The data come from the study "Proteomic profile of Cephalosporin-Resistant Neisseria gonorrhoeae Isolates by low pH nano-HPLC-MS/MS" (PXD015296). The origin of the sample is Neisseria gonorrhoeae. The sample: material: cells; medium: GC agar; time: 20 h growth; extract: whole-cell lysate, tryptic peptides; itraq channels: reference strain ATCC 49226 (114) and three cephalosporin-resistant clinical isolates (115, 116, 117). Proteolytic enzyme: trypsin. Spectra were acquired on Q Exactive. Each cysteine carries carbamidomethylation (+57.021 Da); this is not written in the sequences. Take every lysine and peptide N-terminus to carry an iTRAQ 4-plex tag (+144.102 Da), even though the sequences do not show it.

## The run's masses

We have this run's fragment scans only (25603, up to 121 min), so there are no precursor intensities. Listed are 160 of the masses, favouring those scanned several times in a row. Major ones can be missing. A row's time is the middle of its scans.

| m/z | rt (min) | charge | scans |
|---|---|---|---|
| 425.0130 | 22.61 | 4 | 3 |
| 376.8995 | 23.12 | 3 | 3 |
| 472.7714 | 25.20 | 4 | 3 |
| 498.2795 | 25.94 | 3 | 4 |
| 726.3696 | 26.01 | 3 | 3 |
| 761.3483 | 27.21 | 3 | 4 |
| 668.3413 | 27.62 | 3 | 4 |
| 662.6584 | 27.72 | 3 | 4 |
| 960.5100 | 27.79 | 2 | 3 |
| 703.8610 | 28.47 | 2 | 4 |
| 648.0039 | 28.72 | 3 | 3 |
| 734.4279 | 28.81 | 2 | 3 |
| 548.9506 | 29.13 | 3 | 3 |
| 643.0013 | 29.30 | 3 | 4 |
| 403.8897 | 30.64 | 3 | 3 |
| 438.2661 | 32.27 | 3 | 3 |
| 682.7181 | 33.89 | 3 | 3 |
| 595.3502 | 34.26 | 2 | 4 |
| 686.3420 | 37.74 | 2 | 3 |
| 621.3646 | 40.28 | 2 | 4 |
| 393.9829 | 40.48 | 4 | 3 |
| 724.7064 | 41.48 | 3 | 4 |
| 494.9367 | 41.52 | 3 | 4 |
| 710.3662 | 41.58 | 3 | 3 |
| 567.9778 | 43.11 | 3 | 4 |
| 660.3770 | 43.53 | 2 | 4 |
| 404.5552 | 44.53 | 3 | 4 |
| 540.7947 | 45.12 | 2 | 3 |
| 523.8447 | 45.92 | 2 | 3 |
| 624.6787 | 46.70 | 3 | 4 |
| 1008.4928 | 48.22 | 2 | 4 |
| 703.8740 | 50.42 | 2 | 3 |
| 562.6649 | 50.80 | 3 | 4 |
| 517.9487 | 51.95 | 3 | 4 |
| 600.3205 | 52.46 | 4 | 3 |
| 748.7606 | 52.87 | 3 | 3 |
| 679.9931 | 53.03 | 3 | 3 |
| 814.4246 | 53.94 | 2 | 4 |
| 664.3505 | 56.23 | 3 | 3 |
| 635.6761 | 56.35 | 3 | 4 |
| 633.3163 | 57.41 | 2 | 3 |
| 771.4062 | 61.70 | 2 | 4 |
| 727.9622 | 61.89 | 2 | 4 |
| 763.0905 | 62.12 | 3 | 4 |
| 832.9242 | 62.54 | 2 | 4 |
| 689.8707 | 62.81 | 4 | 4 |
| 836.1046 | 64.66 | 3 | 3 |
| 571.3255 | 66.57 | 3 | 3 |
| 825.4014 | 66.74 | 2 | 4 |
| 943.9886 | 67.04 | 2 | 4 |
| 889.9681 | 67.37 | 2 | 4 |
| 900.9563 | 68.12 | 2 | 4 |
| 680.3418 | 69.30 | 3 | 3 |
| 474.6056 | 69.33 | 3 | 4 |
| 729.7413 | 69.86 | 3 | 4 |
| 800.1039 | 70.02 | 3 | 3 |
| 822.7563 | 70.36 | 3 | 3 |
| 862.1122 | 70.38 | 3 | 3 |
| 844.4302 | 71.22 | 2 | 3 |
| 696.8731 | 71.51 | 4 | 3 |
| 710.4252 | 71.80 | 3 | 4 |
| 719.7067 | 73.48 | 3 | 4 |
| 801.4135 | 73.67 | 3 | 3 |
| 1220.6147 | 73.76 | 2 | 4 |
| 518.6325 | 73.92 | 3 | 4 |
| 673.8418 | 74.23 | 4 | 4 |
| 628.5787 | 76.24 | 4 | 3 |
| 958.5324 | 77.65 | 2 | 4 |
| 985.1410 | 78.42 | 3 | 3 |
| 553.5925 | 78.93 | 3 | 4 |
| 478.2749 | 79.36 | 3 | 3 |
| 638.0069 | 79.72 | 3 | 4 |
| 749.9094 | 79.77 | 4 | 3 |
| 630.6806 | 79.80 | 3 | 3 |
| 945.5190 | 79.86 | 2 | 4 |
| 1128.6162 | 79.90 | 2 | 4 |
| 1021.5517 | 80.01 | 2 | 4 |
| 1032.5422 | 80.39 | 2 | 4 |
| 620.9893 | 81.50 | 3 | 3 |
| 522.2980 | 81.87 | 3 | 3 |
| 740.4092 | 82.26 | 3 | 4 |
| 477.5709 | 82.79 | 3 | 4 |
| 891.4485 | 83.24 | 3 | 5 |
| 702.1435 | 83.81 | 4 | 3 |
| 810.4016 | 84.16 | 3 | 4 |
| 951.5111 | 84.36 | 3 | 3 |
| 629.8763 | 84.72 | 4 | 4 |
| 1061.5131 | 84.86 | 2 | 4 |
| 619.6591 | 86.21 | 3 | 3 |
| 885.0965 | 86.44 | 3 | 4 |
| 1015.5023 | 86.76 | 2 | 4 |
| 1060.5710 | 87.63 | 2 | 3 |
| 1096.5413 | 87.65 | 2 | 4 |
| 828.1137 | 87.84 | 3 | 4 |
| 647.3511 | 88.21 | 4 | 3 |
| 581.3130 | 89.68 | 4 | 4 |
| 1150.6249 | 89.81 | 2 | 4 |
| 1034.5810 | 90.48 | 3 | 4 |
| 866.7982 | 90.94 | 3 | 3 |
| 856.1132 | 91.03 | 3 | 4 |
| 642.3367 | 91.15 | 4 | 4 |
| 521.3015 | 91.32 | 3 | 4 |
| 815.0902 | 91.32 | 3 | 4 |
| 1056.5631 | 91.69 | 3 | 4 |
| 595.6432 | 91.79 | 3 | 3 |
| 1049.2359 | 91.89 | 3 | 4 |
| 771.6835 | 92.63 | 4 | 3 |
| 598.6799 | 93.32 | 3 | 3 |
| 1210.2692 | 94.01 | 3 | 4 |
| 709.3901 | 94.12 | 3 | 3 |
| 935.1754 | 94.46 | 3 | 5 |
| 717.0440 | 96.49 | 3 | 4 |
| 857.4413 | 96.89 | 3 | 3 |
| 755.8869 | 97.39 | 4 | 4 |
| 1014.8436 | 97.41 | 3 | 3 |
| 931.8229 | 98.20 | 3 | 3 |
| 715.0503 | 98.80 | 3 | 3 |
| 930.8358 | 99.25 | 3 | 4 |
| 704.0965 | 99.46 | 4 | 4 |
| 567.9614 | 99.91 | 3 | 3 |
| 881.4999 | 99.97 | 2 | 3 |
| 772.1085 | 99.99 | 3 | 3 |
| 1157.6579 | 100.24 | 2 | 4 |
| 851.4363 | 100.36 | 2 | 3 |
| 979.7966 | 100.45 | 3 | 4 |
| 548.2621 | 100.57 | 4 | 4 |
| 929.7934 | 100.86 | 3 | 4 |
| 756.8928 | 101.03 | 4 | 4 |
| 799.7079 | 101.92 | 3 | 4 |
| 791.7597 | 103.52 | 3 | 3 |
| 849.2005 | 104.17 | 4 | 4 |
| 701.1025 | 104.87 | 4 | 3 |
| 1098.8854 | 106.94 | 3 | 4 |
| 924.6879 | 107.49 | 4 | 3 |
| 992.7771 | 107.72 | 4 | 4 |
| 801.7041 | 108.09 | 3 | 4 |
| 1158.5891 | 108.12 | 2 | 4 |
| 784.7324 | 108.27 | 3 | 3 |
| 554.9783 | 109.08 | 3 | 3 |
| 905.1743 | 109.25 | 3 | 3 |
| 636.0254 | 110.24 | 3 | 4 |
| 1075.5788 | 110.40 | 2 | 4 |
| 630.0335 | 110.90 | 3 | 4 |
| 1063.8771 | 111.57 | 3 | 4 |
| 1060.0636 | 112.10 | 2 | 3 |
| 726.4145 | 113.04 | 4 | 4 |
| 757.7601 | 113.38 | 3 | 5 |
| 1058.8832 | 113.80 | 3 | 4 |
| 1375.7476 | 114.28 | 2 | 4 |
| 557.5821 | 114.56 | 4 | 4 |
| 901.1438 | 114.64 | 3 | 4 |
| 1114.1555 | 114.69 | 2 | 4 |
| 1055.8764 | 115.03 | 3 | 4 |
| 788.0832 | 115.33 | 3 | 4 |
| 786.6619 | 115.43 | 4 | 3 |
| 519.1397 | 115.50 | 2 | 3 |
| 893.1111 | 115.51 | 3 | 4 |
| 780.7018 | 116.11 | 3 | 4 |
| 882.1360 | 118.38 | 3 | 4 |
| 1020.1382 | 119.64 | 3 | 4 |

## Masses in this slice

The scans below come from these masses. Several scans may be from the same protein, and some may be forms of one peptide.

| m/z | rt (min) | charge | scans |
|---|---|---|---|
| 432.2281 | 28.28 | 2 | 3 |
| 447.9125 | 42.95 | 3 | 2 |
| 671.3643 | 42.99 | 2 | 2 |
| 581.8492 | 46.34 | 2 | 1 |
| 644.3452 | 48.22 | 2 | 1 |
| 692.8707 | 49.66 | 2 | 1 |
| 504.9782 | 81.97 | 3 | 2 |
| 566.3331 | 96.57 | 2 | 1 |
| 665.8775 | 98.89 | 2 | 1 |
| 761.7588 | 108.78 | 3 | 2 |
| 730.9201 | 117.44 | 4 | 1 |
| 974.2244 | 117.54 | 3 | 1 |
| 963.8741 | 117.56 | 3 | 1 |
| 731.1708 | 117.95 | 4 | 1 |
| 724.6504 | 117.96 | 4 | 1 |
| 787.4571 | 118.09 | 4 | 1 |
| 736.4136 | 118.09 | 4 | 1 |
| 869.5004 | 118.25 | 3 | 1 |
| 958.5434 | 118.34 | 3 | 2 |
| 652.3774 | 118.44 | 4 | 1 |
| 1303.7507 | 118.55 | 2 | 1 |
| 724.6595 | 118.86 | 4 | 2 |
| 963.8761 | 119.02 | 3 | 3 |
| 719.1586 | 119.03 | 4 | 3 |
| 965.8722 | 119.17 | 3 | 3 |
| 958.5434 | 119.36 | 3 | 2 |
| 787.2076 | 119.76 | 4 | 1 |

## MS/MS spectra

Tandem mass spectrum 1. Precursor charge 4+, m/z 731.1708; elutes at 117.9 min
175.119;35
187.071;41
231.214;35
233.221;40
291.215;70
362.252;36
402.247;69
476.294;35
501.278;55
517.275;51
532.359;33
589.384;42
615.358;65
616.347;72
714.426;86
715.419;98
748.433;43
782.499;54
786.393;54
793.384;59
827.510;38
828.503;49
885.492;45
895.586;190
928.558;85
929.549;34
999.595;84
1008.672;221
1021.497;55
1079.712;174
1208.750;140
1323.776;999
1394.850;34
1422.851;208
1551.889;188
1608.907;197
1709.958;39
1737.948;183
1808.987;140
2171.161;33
Putative peptide: ASRPLLIIAEDVEGEALATLVVNNIR at M+1 99%
Protein: Chaperonin GroEL (groEL, Q5F541)
Ions assigned: 175.119 = y1, 402.247 = y3, 615.358 = y5, 714.426 = y6, 827.510 = y7, 928.558 = y8, 999.595 = y9, 782.499 = b6, 895.586 = b7, 1008.672 = b8, 1079.712 = b9, 1208.750 = b10, 1323.776 = b11, 1422.851 = b12, 1551.889 = b13, 1608.907 = b14, 1737.948 = b15, 1808.987 = b16, 1394.850 = a12, 1709.958 = a15, 187.071 = int EG

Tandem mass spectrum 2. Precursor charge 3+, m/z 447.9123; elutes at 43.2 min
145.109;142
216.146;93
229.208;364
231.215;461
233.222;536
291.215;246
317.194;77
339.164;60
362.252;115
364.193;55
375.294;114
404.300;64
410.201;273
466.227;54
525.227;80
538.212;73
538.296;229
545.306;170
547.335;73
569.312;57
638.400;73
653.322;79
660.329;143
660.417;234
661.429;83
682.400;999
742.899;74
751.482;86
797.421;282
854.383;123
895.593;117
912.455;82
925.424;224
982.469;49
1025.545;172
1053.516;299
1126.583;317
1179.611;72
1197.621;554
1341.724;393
Putative peptide: ATLDDLGQAK, carrying a sodium ion in place of a proton (+21.982 Da) at an undetermined site 90%
Protein: Chaperonin GroEL (groEL, Q5F541)
Ions assigned: 291.215 = y1, 362.252 = y2, 547.335 = y4, 660.417 = y5, 797.421 = y6, 912.455 = y7, 1025.545 = y8, 1126.583 = y9, 216.146 = b1, 317.194 = b2, 545.306 = b4, 1341.724 = p, 145.109 = whole tag

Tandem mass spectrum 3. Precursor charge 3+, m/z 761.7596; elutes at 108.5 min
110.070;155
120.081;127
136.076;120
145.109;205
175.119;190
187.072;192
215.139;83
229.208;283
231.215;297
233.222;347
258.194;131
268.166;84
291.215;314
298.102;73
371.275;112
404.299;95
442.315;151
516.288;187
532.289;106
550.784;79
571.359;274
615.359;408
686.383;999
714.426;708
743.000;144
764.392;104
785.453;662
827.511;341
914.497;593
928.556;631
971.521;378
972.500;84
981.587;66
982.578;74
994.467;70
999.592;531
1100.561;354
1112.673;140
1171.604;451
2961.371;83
Putative peptide: IIAEDVEGEALATLVVNNIR 99%
Protein: Chaperonin GroEL (groEL, Q5F541)
Ions assigned: 175.119 = y1, 516.288 = y4, 615.359 = y5, 714.426 = y6, 827.511 = y7, 928.556 = y8, 999.592 = y9, 1112.673 = y10, 258.194 = b1, 371.275 = b2, 442.315 = b3, 571.359 = b4, 686.383 = b5, 785.453 = b6, 914.497 = b7, 971.521 = b8, 1100.561 = b9, 1171.604 = b10, 981.587 = y9-H2O, 982.578 = y9-NH3, 187.072 = int EG, 215.139 = int TL, 145.109 = whole tag

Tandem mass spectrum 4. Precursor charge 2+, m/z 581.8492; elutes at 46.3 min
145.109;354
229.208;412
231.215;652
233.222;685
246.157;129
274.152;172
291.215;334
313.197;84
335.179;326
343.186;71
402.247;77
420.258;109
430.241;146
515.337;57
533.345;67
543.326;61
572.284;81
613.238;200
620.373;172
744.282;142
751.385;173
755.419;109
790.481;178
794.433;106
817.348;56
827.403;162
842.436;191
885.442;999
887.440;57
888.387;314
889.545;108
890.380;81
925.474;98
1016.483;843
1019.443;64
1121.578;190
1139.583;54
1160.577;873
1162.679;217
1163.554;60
Putative peptide: EVGLSLEK 99%
Protein: Chaperonin GroEL (groEL, Q5F541)
Ions assigned: 291.215 = y1, 420.258 = y2, 533.345 = y3, 620.373 = y4, 790.481 = y6, 889.545 = y7, 274.152 = b1, 430.241 = b3, 543.326 = b4, 515.337 = y3-H2O, 246.157 = a1, 402.247 = a3, 145.109 = whole tag

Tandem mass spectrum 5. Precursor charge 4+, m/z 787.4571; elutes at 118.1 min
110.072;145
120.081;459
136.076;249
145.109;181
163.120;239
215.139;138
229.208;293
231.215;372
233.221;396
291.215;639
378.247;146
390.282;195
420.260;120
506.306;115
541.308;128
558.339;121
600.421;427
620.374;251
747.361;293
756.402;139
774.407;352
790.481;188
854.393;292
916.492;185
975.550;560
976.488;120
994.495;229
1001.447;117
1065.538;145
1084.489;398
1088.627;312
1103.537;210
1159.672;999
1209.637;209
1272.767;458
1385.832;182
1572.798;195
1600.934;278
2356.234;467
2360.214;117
Putative peptide: KAMLQDIAILTGGVVISEEVGLSLEK at M+1 90%
Protein: Chaperonin GroEL (groEL, Q5F541)
Ions assigned: 291.215 = y1, 420.260 = y2, 620.374 = y4, 790.481 = y6, 975.550 = b6, 1088.627 = b7, 1159.672 = b8, 1272.767 = b9, 1385.832 = b10, 1600.934 = b13, 145.109 = whole tag

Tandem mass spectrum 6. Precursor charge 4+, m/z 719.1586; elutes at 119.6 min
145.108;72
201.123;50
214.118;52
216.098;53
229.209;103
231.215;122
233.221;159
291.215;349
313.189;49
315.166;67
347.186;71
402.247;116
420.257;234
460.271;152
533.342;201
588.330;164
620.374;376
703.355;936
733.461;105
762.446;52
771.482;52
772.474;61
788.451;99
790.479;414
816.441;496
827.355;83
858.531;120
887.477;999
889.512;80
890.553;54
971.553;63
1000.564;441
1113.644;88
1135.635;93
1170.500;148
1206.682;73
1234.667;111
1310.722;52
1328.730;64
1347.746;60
Compared with scan 4, the neutral mass is about 1710.92 Da heavier. The peaks in common include that scan's y1, y2, y3, y4 and y6.
Putative peptide: AMLQDIAILTGGVVISEEVGLSLEK 99%
Protein: Chaperonin GroEL (groEL, Q5F541)
Ions assigned: 291.215 = y1, 420.257 = y2, 533.342 = y3, 620.374 = y4, 733.461 = y5, 790.479 = y6, 1234.667 = y10, 1347.746 = y11, 347.186 = b2, 460.271 = b3, 588.330 = b4, 703.355 = b5, 816.441 = b6, 887.477 = b7, 1000.564 = b8, 1113.644 = b9, 1328.730 = b12, 402.247 = y2-H2O, 772.474 = y6-H2O, 1310.722 = b12-H2O, 788.451 = a6, 201.123 = int IS, 214.118 = int GGV, 216.098 = int TGG, 313.189 = int GGVV, 315.166 = int TGGV, 145.108 = whole tag

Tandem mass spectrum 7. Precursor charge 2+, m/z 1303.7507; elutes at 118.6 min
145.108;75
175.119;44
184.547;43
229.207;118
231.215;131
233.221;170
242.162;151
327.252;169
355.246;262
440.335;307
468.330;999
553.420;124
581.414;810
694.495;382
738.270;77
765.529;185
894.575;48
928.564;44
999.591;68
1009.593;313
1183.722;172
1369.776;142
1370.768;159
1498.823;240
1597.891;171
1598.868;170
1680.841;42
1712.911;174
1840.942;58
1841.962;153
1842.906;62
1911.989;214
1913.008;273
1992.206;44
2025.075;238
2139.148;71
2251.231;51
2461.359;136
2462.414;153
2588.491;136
Compared with scan 3, this peptide measures about 323.23 Da heavier. Shared peaks include that scan's y1, y8 and y9. Moved by the same mass: scan 3's b1 to 581.414 (b4 here), b2 to 694.495 (b5 here), b3 to 765.529 (b6 here), b4 to 894.575 (b7 here), b5 to 1009.593 (b8 here).
Putative peptide: PLLIIAEDVEGEALATLVVNNIR 99%
Protein: Chaperonin GroEL (groEL, Q5F541)
Ions assigned: 175.119 = y1, 928.564 = y8, 999.591 = y9, 1183.722 = y11, 1369.776 = y13, 1498.823 = y14, 1597.891 = y15, 1712.911 = y16, 1841.962 = y17, 1913.008 = y18, 2139.148 = y20, 242.162 = b1, 355.246 = b2, 468.330 = b3, 581.414 = b4, 694.495 = b5, 765.529 = b6, 894.575 = b7, 1009.593 = b8, 327.252 = a2, 440.335 = a3, 553.420 = a4, 145.108 = whole tag, 1370.768 = y13+i

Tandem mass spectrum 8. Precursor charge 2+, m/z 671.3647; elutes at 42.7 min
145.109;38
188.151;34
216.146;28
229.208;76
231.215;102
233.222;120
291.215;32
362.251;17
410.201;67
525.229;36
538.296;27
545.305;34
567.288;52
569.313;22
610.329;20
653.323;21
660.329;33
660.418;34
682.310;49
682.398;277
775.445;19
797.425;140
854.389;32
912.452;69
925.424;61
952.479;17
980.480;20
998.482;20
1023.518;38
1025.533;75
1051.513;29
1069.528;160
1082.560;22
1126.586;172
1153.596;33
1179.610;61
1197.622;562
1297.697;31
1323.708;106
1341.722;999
The same neutral mass as scan 2, in a different charge state and at about the same time. The peaks in common include scan 2's b4, y1, y2, y5, y6, y7, y8 and y9.
Putative peptide: ATLDDLGQAK plus a sodium ion in place of a proton (+21.982 Da), site not determined 90%
Protein: Chaperonin GroEL (groEL, Q5F541)
Ions assigned: 291.215 = y1, 362.251 = y2, 660.418 = y5, 797.425 = y6, 912.452 = y7, 1025.533 = y8, 1126.586 = y9, 216.146 = b1, 545.305 = b4, 682.310 = b5, 980.480 = b8, 1051.513 = b9, 188.151 = a1, 952.479 = a8, 1023.518 = a9, 1341.722 = p, 145.109 = whole tag

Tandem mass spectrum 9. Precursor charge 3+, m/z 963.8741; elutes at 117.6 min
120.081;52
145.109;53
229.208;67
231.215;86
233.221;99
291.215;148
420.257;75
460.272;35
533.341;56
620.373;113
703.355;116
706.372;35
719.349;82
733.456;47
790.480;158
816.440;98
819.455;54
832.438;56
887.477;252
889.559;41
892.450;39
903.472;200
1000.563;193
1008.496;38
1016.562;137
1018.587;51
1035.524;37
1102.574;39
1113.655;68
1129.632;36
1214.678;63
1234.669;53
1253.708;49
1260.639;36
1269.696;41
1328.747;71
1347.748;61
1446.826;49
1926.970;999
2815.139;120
Relative to scan 6, this peptide measures about 16.00 Da heavier. Shared peaks include scan 6's y1, y2, y3, y4, y5, y6, y10 and y11. Moved by the same mass: scan 6's b5 to 719.349, b6 to 832.438, b7 to 903.472, b8 to 1016.562, b9 to 1129.632.
Putative peptide: AM(ox)LQDIAILTGGVVISEEVGLSLEK 99%
Protein: Chaperonin GroEL (groEL, Q5F541)
Ions assigned: 291.215 = y1, 420.257 = y2, 533.341 = y3, 620.373 = y4, 733.456 = y5, 790.480 = y6, 889.559 = y7, 1018.587 = y8, 1234.669 = y10, 1347.748 = y11, 1446.826 = y12, 719.349 = b5, 832.438 = b6, 903.472 = b7, 1016.562 = b8, 1129.632 = b9, 1000.563 = y8-H2O, 1328.747 = y24-H2O²⁺, 1269.696 = b11-H2O, 145.109 = whole tag

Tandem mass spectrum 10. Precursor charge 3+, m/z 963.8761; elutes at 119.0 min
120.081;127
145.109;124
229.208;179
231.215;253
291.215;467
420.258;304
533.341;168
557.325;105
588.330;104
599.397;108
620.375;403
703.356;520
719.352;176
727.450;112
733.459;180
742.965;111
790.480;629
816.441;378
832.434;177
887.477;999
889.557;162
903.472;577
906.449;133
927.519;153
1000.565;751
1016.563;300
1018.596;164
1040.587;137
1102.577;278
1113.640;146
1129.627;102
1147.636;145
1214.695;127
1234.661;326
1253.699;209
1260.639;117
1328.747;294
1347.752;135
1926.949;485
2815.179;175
Same precursor as scan 9. Recurring here: that scan's y3, y4, y5, y6, y7, y8, y10 and y11.
Putative peptide: AM(ox)LQDIAILTGGVVISEEVGLSLEK 99%
Protein: Chaperonin GroEL (groEL, Q5F541)
Ions assigned: 291.215 = y1, 420.258 = y2, 533.341 = y3, 620.375 = y4, 733.459 = y5, 790.480 = y6, 889.557 = y7, 1018.596 = y8, 1147.636 = y9, 1234.661 = y10, 1347.752 = y11, 719.352 = b5, 832.434 = b6, 903.472 = b7, 1016.563 = b8, 1328.747 = y24-H2O²⁺, 145.109 = whole tag

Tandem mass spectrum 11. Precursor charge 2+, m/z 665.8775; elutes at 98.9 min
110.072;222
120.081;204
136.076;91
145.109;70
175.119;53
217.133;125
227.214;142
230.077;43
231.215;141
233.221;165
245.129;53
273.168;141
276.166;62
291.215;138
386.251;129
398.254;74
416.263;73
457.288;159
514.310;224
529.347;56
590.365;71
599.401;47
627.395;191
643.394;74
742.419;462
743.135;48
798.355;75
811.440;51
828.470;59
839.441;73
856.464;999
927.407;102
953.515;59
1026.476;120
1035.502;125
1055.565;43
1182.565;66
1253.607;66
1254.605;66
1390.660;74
Putative peptide: QIAGLDNPFVL 99%
Protein: Chaperonin GroEL (groEL, Q5F541)
Ions assigned: 273.168 = b1, 386.251 = b2, 457.288 = b3, 514.310 = b4, 627.395 = b5, 742.419 = b6, 856.464 = b7, 953.515 = b8, 839.441 = b7-NH3, 599.401 = a5, 828.470 = a7, 217.133 = int PF-CO, 230.077 = int DN, 245.129 = int PF, 120.081 = imm(F), 145.109 = whole tag

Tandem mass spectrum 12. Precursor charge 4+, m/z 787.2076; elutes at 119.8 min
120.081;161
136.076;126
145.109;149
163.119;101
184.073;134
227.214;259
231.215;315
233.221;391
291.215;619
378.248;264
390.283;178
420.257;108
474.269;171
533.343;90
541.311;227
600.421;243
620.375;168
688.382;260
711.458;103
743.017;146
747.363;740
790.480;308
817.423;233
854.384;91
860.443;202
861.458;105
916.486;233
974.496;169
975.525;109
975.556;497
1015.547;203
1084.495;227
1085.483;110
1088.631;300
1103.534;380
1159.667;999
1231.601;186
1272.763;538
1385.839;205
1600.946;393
Compared with scan 6, the neutral mass is about 272.20 Da heavier. Recurring here: that scan's y1, y2, y3, y4 and y6. Shifted by that mass: scan 6's b5 to 975.556 (b6 here), b6 to 1088.631 (b7 here), b7 to 1159.667 (b8 here), b8 to 1272.763 (b9 here), b9 to 1385.839 (b10 here).
Putative peptide: KAMLQDIAILTGGVVISEEVGLSLEK 90%
Protein: Chaperonin GroEL (groEL, Q5F541)
Ions assigned: 291.215 = y1, 420.257 = y2, 533.343 = y3, 620.375 = y4, 790.480 = y6, 975.556 = b6, 1088.631 = b7, 1159.667 = b8, 1272.763 = b9, 1385.839 = b10, 1600.946 = b13, 145.109 = whole tag
Further peaks fit a co-eluting peptide: SELTGDINEQLVVEFYSK (3+), giving 378.248 = y2, 474.269 = b3, 541.311 = y3, 688.382 = y4, 747.363 = b6, 817.423 = y5, 860.443 = b7, 916.486 = y6, 974.496 = b8, 1103.534 = b9, 1231.601 = b10

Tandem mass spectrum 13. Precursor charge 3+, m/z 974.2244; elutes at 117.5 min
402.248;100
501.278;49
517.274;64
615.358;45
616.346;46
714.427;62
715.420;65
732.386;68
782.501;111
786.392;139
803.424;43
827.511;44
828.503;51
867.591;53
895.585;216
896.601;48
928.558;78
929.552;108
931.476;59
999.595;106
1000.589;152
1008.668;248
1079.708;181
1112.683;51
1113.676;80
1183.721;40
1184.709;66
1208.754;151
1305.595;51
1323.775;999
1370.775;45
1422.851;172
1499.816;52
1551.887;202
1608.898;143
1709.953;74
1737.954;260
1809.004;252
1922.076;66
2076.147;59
Against scan 7, the neutral mass is about 314.16 Da heavier. The peaks in common include scan 7's y8, y9 and y11. Moved by the same mass: that scan's b3 to 782.501 (b6 here), b4 to 895.585 (b7 here), b5 to 1008.668 (b8 here), b6 to 1079.708 (b9 here), b7 to 1208.754 (b10 here).
Putative peptide: ASRPLLIIAEDVEGEALATLVVNNIR 99%
Protein: Chaperonin GroEL (groEL, Q5F541)
Ions assigned: 402.248 = y3, 615.358 = y5, 714.427 = y6, 827.511 = y7, 928.558 = y8, 999.595 = y9, 1112.683 = y10, 1183.721 = y11, 782.501 = b6, 895.585 = b7, 1008.668 = b8, 1079.708 = b9, 1208.754 = b10, 1323.775 = b11, 1422.851 = b12, 1551.887 = b13, 1608.898 = b14, 1737.954 = b15, 1809.004 = b16, 1922.076 = b17, 2076.147 = b19-H2O, 867.591 = a7, 1709.953 = a15

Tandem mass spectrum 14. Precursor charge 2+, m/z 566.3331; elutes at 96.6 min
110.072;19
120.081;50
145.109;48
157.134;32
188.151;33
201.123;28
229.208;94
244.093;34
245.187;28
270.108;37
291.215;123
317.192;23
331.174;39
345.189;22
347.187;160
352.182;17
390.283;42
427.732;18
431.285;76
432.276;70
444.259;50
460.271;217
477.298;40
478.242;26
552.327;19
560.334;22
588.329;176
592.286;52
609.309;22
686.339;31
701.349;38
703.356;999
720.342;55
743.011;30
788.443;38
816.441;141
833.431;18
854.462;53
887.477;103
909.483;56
Relative to scan 6, this peptide measures about 1741.95 Da lighter. Shared peaks include scan 6's b2, b3, b4, b5, b6 and b7.
Putative peptide: AMLQDIAIL 99%
Protein: Chaperonin GroEL (groEL, Q5F541)
Ions assigned: 245.187 = y2, 347.187 = b2, 460.271 = b3, 588.329 = b4, 703.356 = b5, 816.441 = b6, 887.477 = b7, 188.151 = a1, 432.276 = a3, 560.334 = a4, 788.443 = a6, 244.093 = int QD, 145.109 = whole tag

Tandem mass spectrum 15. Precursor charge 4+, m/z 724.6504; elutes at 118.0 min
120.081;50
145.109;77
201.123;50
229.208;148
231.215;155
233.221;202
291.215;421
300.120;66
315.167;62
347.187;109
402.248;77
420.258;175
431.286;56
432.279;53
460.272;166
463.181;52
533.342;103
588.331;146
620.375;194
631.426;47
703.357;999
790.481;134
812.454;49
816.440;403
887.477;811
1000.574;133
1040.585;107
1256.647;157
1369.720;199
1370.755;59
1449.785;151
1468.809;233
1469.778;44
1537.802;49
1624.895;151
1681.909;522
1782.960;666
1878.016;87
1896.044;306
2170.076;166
Compared with scan 6, the neutral mass is about 21.97 Da heavier. Shared peaks include scan 6's b5, b6, b7, y1, y2, y3, y4 and y6. Shifted by that mass: that scan's y10 to 1256.647, y11 to 1369.720.
Putative peptide: AMLQDIAILTGGVVISEEVGLSLEK with a sodium ion in place of a proton (+21.982 Da); the site is not settled 90%
Protein: Chaperonin GroEL (groEL, Q5F541)
Ions assigned: 291.215 = y1, 420.258 = y2, 533.342 = y3, 620.375 = y4, 790.481 = y6, 1256.647 = y10, 1369.720 = y11, 1468.809 = y12, 1624.895 = y14, 1681.909 = y15, 1782.960 = y16, 1896.044 = y17, 1040.585 = y19²⁺, 347.187 = b2, 460.272 = b3, 588.331 = b4, 703.357 = b5, 816.440 = b6, 887.477 = b7, 1878.016 = b17, 402.248 = y2-H2O, 432.279 = a3, 201.123 = int IS, 315.167 = int TGGV, 145.109 = whole tag

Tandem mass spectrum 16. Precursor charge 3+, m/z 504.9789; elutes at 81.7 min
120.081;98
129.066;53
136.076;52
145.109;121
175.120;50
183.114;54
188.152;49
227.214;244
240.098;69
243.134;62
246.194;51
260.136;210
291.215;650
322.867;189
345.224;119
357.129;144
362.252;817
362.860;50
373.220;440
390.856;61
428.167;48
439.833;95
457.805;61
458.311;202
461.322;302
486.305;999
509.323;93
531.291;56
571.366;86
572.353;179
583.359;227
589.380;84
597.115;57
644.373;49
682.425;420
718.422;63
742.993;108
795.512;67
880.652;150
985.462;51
Putative peptide: DLLPVLEQVAK 99%
Protein: Chaperonin GroEL (groEL, Q5F541)
Ions assigned: 291.215 = y1, 362.252 = y2, 461.322 = y3, 589.380 = y4, 718.422 = y5, 260.136 = b1, 373.220 = b2, 486.305 = b3, 583.359 = b4, 682.425 = b5, 795.512 = b6, 571.366 = y4-H2O, 572.353 = y4-NH3, 345.224 = a2, 458.311 = a3, 243.134 = int LE, 145.109 = whole tag

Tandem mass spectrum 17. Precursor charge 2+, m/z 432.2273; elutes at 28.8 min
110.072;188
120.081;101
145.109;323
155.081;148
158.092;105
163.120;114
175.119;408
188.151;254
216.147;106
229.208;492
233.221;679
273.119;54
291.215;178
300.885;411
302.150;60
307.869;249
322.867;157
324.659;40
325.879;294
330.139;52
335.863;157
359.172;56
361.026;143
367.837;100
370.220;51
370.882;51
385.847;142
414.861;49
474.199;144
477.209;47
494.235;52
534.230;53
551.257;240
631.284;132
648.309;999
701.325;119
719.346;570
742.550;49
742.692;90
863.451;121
Putative peptide: APGFGDR 99%
Protein: Chaperonin GroEL (groEL, Q5F541)
Ions assigned: 175.119 = y1, 494.235 = y4, 551.257 = y5, 648.309 = y6, 324.659 = y6²⁺, 216.147 = b1, 370.220 = b3, 158.092 = y1-NH3, 273.119 = y2-NH3, 330.139 = y3-NH3, 477.209 = y4-NH3, 534.230 = y5-NH3, 631.284 = y6-NH3, 188.151 = a1, 863.451 = p, 302.150 = int PGF, 359.172 = int PGFG, 474.199 = int PGFGD, 120.081 = imm(F), 145.109 = whole tag

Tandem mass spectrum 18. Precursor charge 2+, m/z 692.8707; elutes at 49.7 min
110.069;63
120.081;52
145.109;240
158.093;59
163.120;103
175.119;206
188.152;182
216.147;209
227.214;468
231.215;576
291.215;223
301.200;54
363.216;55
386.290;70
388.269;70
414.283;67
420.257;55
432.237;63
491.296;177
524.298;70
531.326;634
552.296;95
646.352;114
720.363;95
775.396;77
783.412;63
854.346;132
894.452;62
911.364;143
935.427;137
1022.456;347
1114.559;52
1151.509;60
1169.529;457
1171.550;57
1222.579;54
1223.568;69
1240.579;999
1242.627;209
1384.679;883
Putative peptide: PYFINDAEK 80% / another sequence or form 20%
Protein: Chaperonin GroEL (groEL, Q5F541), if the peptide is right
Ions assigned: 291.215 = y1, 420.257 = y2, 491.296 = y3, 720.363 = y5, 552.296 = b3, 894.452 = b6, 524.298 = a3, 120.081 = imm(F), 145.109 = whole tag

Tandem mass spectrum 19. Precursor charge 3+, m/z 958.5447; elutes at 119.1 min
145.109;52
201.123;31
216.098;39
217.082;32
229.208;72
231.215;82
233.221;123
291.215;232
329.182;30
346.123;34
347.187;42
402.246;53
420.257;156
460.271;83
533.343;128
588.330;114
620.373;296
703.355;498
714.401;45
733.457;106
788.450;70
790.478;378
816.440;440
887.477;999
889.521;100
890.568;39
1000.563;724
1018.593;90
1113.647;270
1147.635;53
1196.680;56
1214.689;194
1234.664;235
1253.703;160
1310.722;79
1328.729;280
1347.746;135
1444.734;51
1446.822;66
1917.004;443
The same neutral mass as scan 6, in a different charge state and at about the same time. Shared peaks include that scan's y1, y2, y3, y4, y5, y6, y10 and y11.
Putative peptide: AMLQDIAILTGGVVISEEVGLSLEK 99%
Protein: Chaperonin GroEL (groEL, Q5F541)
Ions assigned: 291.215 = y1, 420.257 = y2, 533.343 = y3, 620.373 = y4, 733.457 = y5, 790.478 = y6, 1018.593 = y8, 1147.635 = y9, 1234.664 = y10, 1347.746 = y11, 1446.822 = y12, 347.187 = b2, 460.271 = b3, 588.330 = b4, 703.355 = b5, 816.440 = b6, 887.477 = b7, 1000.563 = b8, 1113.647 = b9, 1214.689 = b10, 1328.729 = b12, 402.246 = y2-H2O, 1196.680 = b10-H2O, 1253.703 = b11-H2O, 1310.722 = b12-H2O, 788.450 = a6, 201.123 = int IS, 216.098 = int TGG, 217.082 = int SE, 329.182 = int LTGG, 346.123 = int SEE, 145.109 = whole tag

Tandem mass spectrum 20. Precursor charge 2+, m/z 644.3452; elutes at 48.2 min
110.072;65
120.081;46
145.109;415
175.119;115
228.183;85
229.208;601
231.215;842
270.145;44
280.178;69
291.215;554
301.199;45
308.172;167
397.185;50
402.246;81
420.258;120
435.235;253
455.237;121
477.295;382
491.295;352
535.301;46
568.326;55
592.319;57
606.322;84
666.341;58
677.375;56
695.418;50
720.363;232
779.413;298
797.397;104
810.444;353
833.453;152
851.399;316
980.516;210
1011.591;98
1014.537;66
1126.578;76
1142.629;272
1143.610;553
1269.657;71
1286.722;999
Putative peptide: YFINDAEK 99%
Protein: Chaperonin GroEL (groEL, Q5F541)
Ions assigned: 291.215 = y1, 420.258 = y2, 491.295 = y3, 606.322 = y4, 720.363 = y5, 833.453 = y6, 980.516 = y7, 308.172 = b1, 455.237 = b2, 568.326 = b3, 797.397 = b5, 402.246 = y2-H2O, 851.399 = b6-NH3, 280.178 = a1, 120.081 = imm(F), 145.109 = whole tag

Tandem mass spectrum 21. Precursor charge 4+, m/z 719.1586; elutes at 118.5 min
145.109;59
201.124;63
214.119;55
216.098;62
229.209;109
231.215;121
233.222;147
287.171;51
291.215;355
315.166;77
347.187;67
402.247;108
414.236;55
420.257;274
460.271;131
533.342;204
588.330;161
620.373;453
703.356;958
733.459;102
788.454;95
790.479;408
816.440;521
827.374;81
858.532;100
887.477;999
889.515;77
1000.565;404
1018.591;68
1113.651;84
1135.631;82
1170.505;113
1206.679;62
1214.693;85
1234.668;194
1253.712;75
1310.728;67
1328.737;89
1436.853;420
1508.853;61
Same precursor as scan 6. Shared peaks include that scan's b12, y1, y2, y3, y4, y5, y6 and y10.
Putative peptide: AMLQDIAILTGGVVISEEVGLSLEK 99%
Protein: Chaperonin GroEL (groEL, Q5F541)
Ions assigned: 291.215 = y1, 420.257 = y2, 533.342 = y3, 620.373 = y4, 733.459 = y5, 790.479 = y6, 1018.591 = y8, 1234.668 = y10, 347.187 = b2, 460.271 = b3, 588.330 = b4, 703.356 = b5, 816.440 = b6, 887.477 = b7, 1000.565 = b8, 1113.651 = b9, 1214.693 = b10, 1328.737 = b12, 402.247 = y2-H2O, 1253.712 = b11-H2O, 1310.728 = b12-H2O, 1508.853 = b14-H2O, 201.124 = int IS, 214.119 = int GGV, 216.098 = int TGG, 315.166 = int TGGV, 145.109 = whole tag

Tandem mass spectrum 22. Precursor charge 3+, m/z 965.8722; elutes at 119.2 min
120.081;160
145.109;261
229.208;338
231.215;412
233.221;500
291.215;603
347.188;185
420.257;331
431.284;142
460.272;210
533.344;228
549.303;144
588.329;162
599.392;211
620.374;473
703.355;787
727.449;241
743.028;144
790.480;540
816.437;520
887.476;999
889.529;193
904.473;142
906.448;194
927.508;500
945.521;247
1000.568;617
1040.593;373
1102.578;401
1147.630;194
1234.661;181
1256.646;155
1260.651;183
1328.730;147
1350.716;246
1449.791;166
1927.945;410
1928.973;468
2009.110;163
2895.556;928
Putative peptide: none found

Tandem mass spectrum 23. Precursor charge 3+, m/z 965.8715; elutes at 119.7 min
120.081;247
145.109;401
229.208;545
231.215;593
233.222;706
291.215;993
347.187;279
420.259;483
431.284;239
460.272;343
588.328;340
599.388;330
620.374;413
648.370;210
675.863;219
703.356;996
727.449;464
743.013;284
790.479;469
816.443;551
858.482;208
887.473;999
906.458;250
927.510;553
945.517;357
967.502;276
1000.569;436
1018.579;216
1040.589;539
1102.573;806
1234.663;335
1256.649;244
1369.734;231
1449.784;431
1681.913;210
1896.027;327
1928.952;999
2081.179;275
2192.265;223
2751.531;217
Same neutral mass as scan 15, at another charge, but 2 min later. A modification may sit on another residue here, which would move the fragments between the two sites. Recurring here: that scan's y1, y2, y4, y6, y10, y11, y15 and y17.
Putative peptide: AMLQDIAILTGGVVISEEVGLSLEK + a sodium ion in place of a proton (+21.982 Da) (site open) 90%
Protein: Chaperonin GroEL (groEL, Q5F541)
Ions assigned: 291.215 = y1, 420.259 = y2, 620.374 = y4, 790.479 = y6, 1256.649 = y10, 1369.734 = y11, 1681.913 = y15, 1896.027 = y17, 347.187 = b2, 460.272 = b3, 588.328 = b4, 703.356 = b5, 816.443 = b6, 887.473 = b7, 1000.569 = b8, 145.109 = whole tag

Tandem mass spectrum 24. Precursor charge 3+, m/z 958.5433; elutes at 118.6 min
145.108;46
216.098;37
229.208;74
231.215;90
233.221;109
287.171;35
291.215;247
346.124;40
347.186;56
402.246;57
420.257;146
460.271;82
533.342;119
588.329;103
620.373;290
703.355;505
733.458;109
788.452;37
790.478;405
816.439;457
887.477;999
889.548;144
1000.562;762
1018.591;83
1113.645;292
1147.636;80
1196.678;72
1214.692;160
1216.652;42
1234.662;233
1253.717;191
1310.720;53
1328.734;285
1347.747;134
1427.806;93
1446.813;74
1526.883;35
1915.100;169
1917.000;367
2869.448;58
The same neutral mass as scan 6, in a different charge state. The peaks in common include that scan's y1, y2, y3, y4, y5, y6, y10 and y11.
Putative peptide: AMLQDIAILTGGVVISEEVGLSLEK 99%
Protein: Chaperonin GroEL (groEL, Q5F541)
Ions assigned: 291.215 = y1, 420.257 = y2, 533.342 = y3, 620.373 = y4, 733.458 = y5, 790.478 = y6, 889.548 = y7, 1018.591 = y8, 1147.636 = y9, 1234.662 = y10, 1347.747 = y11, 1446.813 = y12, 347.186 = b2, 460.271 = b3, 588.329 = b4, 703.355 = b5, 816.439 = b6, 887.477 = b7, 1000.562 = b8, 1113.645 = b9, 1214.692 = b10, 1328.734 = b12, 1427.806 = b13, 1526.883 = b14, 402.246 = y2-H2O, 1216.652 = y10-H2O, 1196.678 = b10-H2O, 1310.720 = b12-H2O, 216.098 = int TGG, 346.124 = int SEE, 145.108 = whole tag

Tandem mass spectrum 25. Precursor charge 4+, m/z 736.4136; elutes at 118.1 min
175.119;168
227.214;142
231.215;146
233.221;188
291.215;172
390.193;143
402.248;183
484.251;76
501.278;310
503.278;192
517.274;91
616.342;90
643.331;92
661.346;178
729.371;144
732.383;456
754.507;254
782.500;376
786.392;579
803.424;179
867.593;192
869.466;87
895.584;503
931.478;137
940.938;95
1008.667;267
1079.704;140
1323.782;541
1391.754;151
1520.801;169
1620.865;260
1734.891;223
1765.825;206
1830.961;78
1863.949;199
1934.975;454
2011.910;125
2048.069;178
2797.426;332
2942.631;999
Putative peptide: ASRPLLIIAEDVEGEALATLVVNNIR and a sodium ion in place of a proton (+21.982 Da), position not fixed by the fragments 40% / another sequence or form 60%
Protein: Chaperonin GroEL (groEL, Q5F541), if the peptide is right
Ions assigned: 175.119 = y1, 402.248 = y3, 1391.754 = y13, 1520.801 = y14, 1734.891 = y16, 1863.949 = y17, 1934.975 = y18, 2048.069 = y19, 782.500 = b6, 895.584 = b7, 1008.667 = b8, 1079.704 = b9, 1323.782 = b11, 1830.961 = b16, 754.507 = a6, 867.593 = a7, 2942.631 = p

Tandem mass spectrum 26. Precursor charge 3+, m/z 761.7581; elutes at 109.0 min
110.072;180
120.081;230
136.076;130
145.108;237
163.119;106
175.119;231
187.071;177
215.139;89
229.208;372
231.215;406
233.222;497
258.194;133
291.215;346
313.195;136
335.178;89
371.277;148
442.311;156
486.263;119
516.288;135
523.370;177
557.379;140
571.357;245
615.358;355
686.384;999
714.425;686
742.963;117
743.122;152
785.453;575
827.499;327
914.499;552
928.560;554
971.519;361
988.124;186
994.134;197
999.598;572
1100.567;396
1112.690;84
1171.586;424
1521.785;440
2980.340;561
The same precursor as scan 3. Shared peaks include that scan's y1, y4, y5, y6, y7, y8, y9 and y10.
Putative peptide: IIAEDVEGEALATLVVNNIR 99%
Protein: Chaperonin GroEL (groEL, Q5F541)
Ions assigned: 175.119 = y1, 516.288 = y4, 615.358 = y5, 714.425 = y6, 827.499 = y7, 928.560 = y8, 999.598 = y9, 1112.690 = y10, 258.194 = b1, 371.277 = b2, 442.311 = b3, 571.357 = b4, 686.384 = b5, 785.453 = b6, 914.499 = b7, 971.519 = b8, 1100.567 = b9, 1171.586 = b10, 187.071 = int EG, 215.139 = int TL, 145.108 = whole tag

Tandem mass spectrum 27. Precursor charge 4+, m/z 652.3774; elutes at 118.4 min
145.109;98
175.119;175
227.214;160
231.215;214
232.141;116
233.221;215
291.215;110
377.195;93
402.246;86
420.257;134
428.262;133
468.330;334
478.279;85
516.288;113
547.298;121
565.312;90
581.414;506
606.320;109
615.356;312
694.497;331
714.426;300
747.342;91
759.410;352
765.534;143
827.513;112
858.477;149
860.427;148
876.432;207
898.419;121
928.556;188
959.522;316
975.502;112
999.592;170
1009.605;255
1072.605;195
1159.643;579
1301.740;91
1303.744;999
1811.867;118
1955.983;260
The same neutral mass as scan 7, in a different charge state and at about the same time. Recurring here: scan 7's b3, b4, b5, b6, b8, y1, y8 and y9.
Putative peptide: PLLIIAEDVEGEALATLVVNNIR 99%
Protein: Chaperonin GroEL (groEL, Q5F541)
Ions assigned: 175.119 = y1, 402.246 = y3, 516.288 = y4, 615.356 = y5, 714.426 = y6, 827.513 = y7, 928.556 = y8, 999.592 = y9, 468.330 = b3, 581.414 = b4, 694.497 = b5, 765.534 = b6, 1009.605 = b8, 1303.744 = p²⁺, 145.109 = whole tag

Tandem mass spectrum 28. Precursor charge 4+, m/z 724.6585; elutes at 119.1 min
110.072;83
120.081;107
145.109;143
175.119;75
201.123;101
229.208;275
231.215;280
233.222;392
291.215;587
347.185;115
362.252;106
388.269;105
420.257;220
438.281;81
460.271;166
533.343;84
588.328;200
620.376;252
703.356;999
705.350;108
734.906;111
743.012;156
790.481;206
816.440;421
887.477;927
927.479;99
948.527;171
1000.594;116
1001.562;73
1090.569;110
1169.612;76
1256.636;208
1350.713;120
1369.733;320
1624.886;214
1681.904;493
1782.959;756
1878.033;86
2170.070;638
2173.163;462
Same neutral mass as scan 23, at another charge. A modification may sit on another residue here, which would move the fragments between the two sites. Shared peaks include scan 23's b7, y1, y2, y4, y6, y10, y11 and y15.
Putative peptide: AMLQDIAILTGGVVISEEVGLSLEK, carrying a sodium ion in place of a proton (+21.982 Da) at an undetermined site 90%
Protein: Chaperonin GroEL (groEL, Q5F541)
Ions assigned: 291.215 = y1, 420.257 = y2, 533.343 = y3, 620.376 = y4, 790.481 = y6, 1169.612 = y9, 1256.636 = y10, 1369.733 = y11, 734.906 = y12²⁺, 1624.886 = y14, 1681.904 = y15, 1782.959 = y16, 948.527 = y17²⁺, 347.185 = b2, 460.271 = b3, 588.328 = b4, 703.356 = b5, 816.440 = b6, 887.477 = b7, 1878.033 = b17, 1001.562 = y8-NH3, 201.123 = int IS, 145.109 = whole tag

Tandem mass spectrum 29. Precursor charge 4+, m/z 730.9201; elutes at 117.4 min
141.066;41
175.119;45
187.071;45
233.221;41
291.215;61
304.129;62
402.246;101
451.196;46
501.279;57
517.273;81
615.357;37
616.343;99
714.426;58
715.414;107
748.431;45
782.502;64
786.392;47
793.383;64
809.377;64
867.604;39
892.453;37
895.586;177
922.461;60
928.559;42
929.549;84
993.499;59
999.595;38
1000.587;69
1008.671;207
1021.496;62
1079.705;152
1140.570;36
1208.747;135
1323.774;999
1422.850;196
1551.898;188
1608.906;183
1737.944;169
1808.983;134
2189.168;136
The same neutral mass as scan 13, at another charge and at about the same time. Shared peaks include that scan's b14, b15, b16, y3, y5, y6, y8 and y9.
Putative peptide: ASRPLLIIAEDVEGEALATLVVNNIR 99%
Protein: Chaperonin GroEL (groEL, Q5F541)
Ions assigned: 175.119 = y1, 402.246 = y3, 615.357 = y5, 714.426 = y6, 928.559 = y8, 999.595 = y9, 782.502 = b6, 895.586 = b7, 1008.671 = b8, 1079.705 = b9, 1208.747 = b10, 1323.774 = b11, 1422.850 = b12, 1551.898 = b13, 1608.906 = b14, 1737.944 = b15, 1808.983 = b16, 187.071 = int EG
Further peaks fit a co-eluting peptide: AVGEYEVEVALHTDAVAK (3+), giving 291.215 = y1, 501.279 = b4, 748.431 = y6, 793.383 = b6, 892.453 = b7, 1021.496 = b8

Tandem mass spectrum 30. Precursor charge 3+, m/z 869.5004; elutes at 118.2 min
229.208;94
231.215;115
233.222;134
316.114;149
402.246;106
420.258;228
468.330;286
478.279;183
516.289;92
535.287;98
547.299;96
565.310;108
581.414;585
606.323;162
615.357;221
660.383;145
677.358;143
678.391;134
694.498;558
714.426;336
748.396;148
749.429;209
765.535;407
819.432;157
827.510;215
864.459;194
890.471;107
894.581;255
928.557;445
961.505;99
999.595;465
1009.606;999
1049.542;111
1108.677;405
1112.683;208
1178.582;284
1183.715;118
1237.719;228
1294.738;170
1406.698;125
Same neutral mass as scan 27, at another charge and at about the same time. Shared peaks include that scan's b8, y3, y4, y5, y6, y7, y8 and y9.
Putative peptide: PLLIIAEDVEGEALATLVVNNIR 99%
Protein: Chaperonin GroEL (groEL, Q5F541)
Ions assigned: 402.246 = y3, 516.289 = y4, 615.357 = y5, 714.426 = y6, 827.510 = y7, 928.557 = y8, 999.595 = y9, 1112.683 = y10, 1183.715 = y11, 468.330 = b3, 581.414 = b4, 694.498 = b5, 765.535 = b6, 894.581 = b7, 1009.606 = b8, 1108.677 = b9, 1237.719 = b10, 1294.738 = b11, 316.114 = int AED

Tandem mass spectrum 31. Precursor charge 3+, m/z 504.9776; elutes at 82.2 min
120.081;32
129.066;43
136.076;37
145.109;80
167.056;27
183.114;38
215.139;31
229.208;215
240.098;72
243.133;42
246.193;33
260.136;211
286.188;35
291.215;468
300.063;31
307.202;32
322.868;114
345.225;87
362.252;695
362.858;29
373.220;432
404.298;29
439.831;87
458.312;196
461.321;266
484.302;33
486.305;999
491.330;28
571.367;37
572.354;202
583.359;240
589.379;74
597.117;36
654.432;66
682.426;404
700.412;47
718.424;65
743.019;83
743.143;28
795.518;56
The same precursor as scan 16. The peaks in common include scan 16's b4, b5, b6, y1, y2, y3, y4 and y5.
Putative peptide: DLLPVLEQVAK 99%
Protein: Chaperonin GroEL (groEL, Q5F541)
Ions assigned: 291.215 = y1, 362.252 = y2, 461.321 = y3, 589.379 = y4, 718.424 = y5, 260.136 = b1, 373.220 = b2, 486.305 = b3, 583.359 = b4, 682.426 = b5, 795.518 = b6, 571.367 = y4-H2O, 572.354 = y4-NH3, 700.412 = y5-H2O, 345.225 = a2, 458.312 = a3, 654.432 = a5, 215.139 = int LE-CO, 243.133 = int LE, 145.109 = whole tag

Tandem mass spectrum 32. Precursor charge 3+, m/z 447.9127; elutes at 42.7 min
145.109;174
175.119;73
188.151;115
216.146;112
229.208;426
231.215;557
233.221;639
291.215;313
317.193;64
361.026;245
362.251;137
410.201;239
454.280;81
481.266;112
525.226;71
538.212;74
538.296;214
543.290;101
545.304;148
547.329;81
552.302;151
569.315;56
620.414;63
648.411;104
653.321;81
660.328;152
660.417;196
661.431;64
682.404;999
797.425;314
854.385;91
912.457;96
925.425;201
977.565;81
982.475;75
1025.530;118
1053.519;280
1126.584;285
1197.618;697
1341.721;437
Same precursor as scan 2. Shared peaks include that scan's y1, y2, y4, y5, y6, y7, y8 and y9.
Putative peptide: ATLDDLGQAK, carrying a sodium ion in place of a proton (+21.982 Da) at an undetermined site 90%
Protein: Chaperonin GroEL (groEL, Q5F541)
Ions assigned: 291.215 = y1, 362.251 = y2, 547.329 = y4, 660.417 = y5, 797.425 = y6, 912.457 = y7, 1025.530 = y8, 1126.584 = y9, 216.146 = b1, 317.193 = b2, 545.304 = b4, 188.151 = a1, 1341.721 = p, 145.109 = whole tag

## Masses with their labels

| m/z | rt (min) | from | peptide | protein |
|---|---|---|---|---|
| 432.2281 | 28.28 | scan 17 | APGFGDR | groEL |
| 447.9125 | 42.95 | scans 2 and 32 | ATLDDLGQAK, carrying a sodium ion in place of a proton (+21.982 Da) at an undetermined site | groEL |
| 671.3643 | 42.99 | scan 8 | ATLDDLGQAK + a sodium ion in place of a proton (+21.982 Da) (site open) | groEL |
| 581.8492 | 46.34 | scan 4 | EVGLSLEK | groEL |
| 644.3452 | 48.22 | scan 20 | YFINDAEK | groEL |
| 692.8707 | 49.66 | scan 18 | PYFINDAEK (uncertain) | groEL, if the peptide is right |
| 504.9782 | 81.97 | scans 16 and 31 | DLLPVLEQVAK | groEL |
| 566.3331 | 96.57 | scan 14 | AMLQDIAIL | groEL |
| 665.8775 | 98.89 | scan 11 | QIAGLDNPFVL | groEL |
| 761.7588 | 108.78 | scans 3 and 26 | IIAEDVEGEALATLVVNNIR | groEL |
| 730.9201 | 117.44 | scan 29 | ASRPLLIIAEDVEGEALATLVVNNIR | groEL |
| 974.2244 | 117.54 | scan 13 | ASRPLLIIAEDVEGEALATLVVNNIR | groEL |
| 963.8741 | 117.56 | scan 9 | AM(ox)LQDIAILTGGVVISEEVGLSLEK | groEL |
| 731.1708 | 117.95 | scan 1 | ASRPLLIIAEDVEGEALATLVVNNIR at M+1 | groEL |
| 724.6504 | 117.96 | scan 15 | AMLQDIAILTGGVVISEEVGLSLEK plus a sodium ion in place of a proton (+21.982 Da), site not determined | groEL |
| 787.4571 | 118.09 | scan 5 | KAMLQDIAILTGGVVISEEVGLSLEK at M+1 | groEL |
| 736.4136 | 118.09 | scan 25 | ASRPLLIIAEDVEGEALATLVVNNIR and a sodium ion in place of a proton (+21.982 Da), position not fixed by the fragments (only a guess) | groEL, if the peptide is right |
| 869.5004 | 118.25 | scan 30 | PLLIIAEDVEGEALATLVVNNIR | groEL |
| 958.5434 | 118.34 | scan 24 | AMLQDIAILTGGVVISEEVGLSLEK | groEL |
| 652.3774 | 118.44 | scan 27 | PLLIIAEDVEGEALATLVVNNIR | groEL |
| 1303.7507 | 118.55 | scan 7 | PLLIIAEDVEGEALATLVVNNIR | groEL |
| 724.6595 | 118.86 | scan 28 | AMLQDIAILTGGVVISEEVGLSLEK and a sodium ion in place of a proton (+21.982 Da), position not fixed by the fragments | groEL |
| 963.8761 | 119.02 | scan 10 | AM(ox)LQDIAILTGGVVISEEVGLSLEK | groEL |
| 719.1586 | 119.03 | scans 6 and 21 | AMLQDIAILTGGVVISEEVGLSLEK | groEL |
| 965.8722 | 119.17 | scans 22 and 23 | AMLQDIAILTGGVVISEEVGLSLEK, carrying a sodium ion in place of a proton (+21.982 Da) at an undetermined site | groEL |
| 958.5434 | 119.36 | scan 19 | AMLQDIAILTGGVVISEEVGLSLEK | groEL |
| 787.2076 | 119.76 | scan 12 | KAMLQDIAILTGGVVISEEVGLSLEK | groEL |

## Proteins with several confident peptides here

- Scans 1, 2, 3, 4, 5, 6, 7, 8, 9, 10, 11, 12, 13, 14, 15, 16, 17, 19, 20, 21, 23, 24, 26, 27, 28, 29, 30, 31 and 32: 12 peptides of Chaperonin GroEL (groEL, Q5F541). These scans cover residues 203-221, 232-268, 278-284 and 286-321 of its 544 residues. Scans 18 and 25 may belong here too.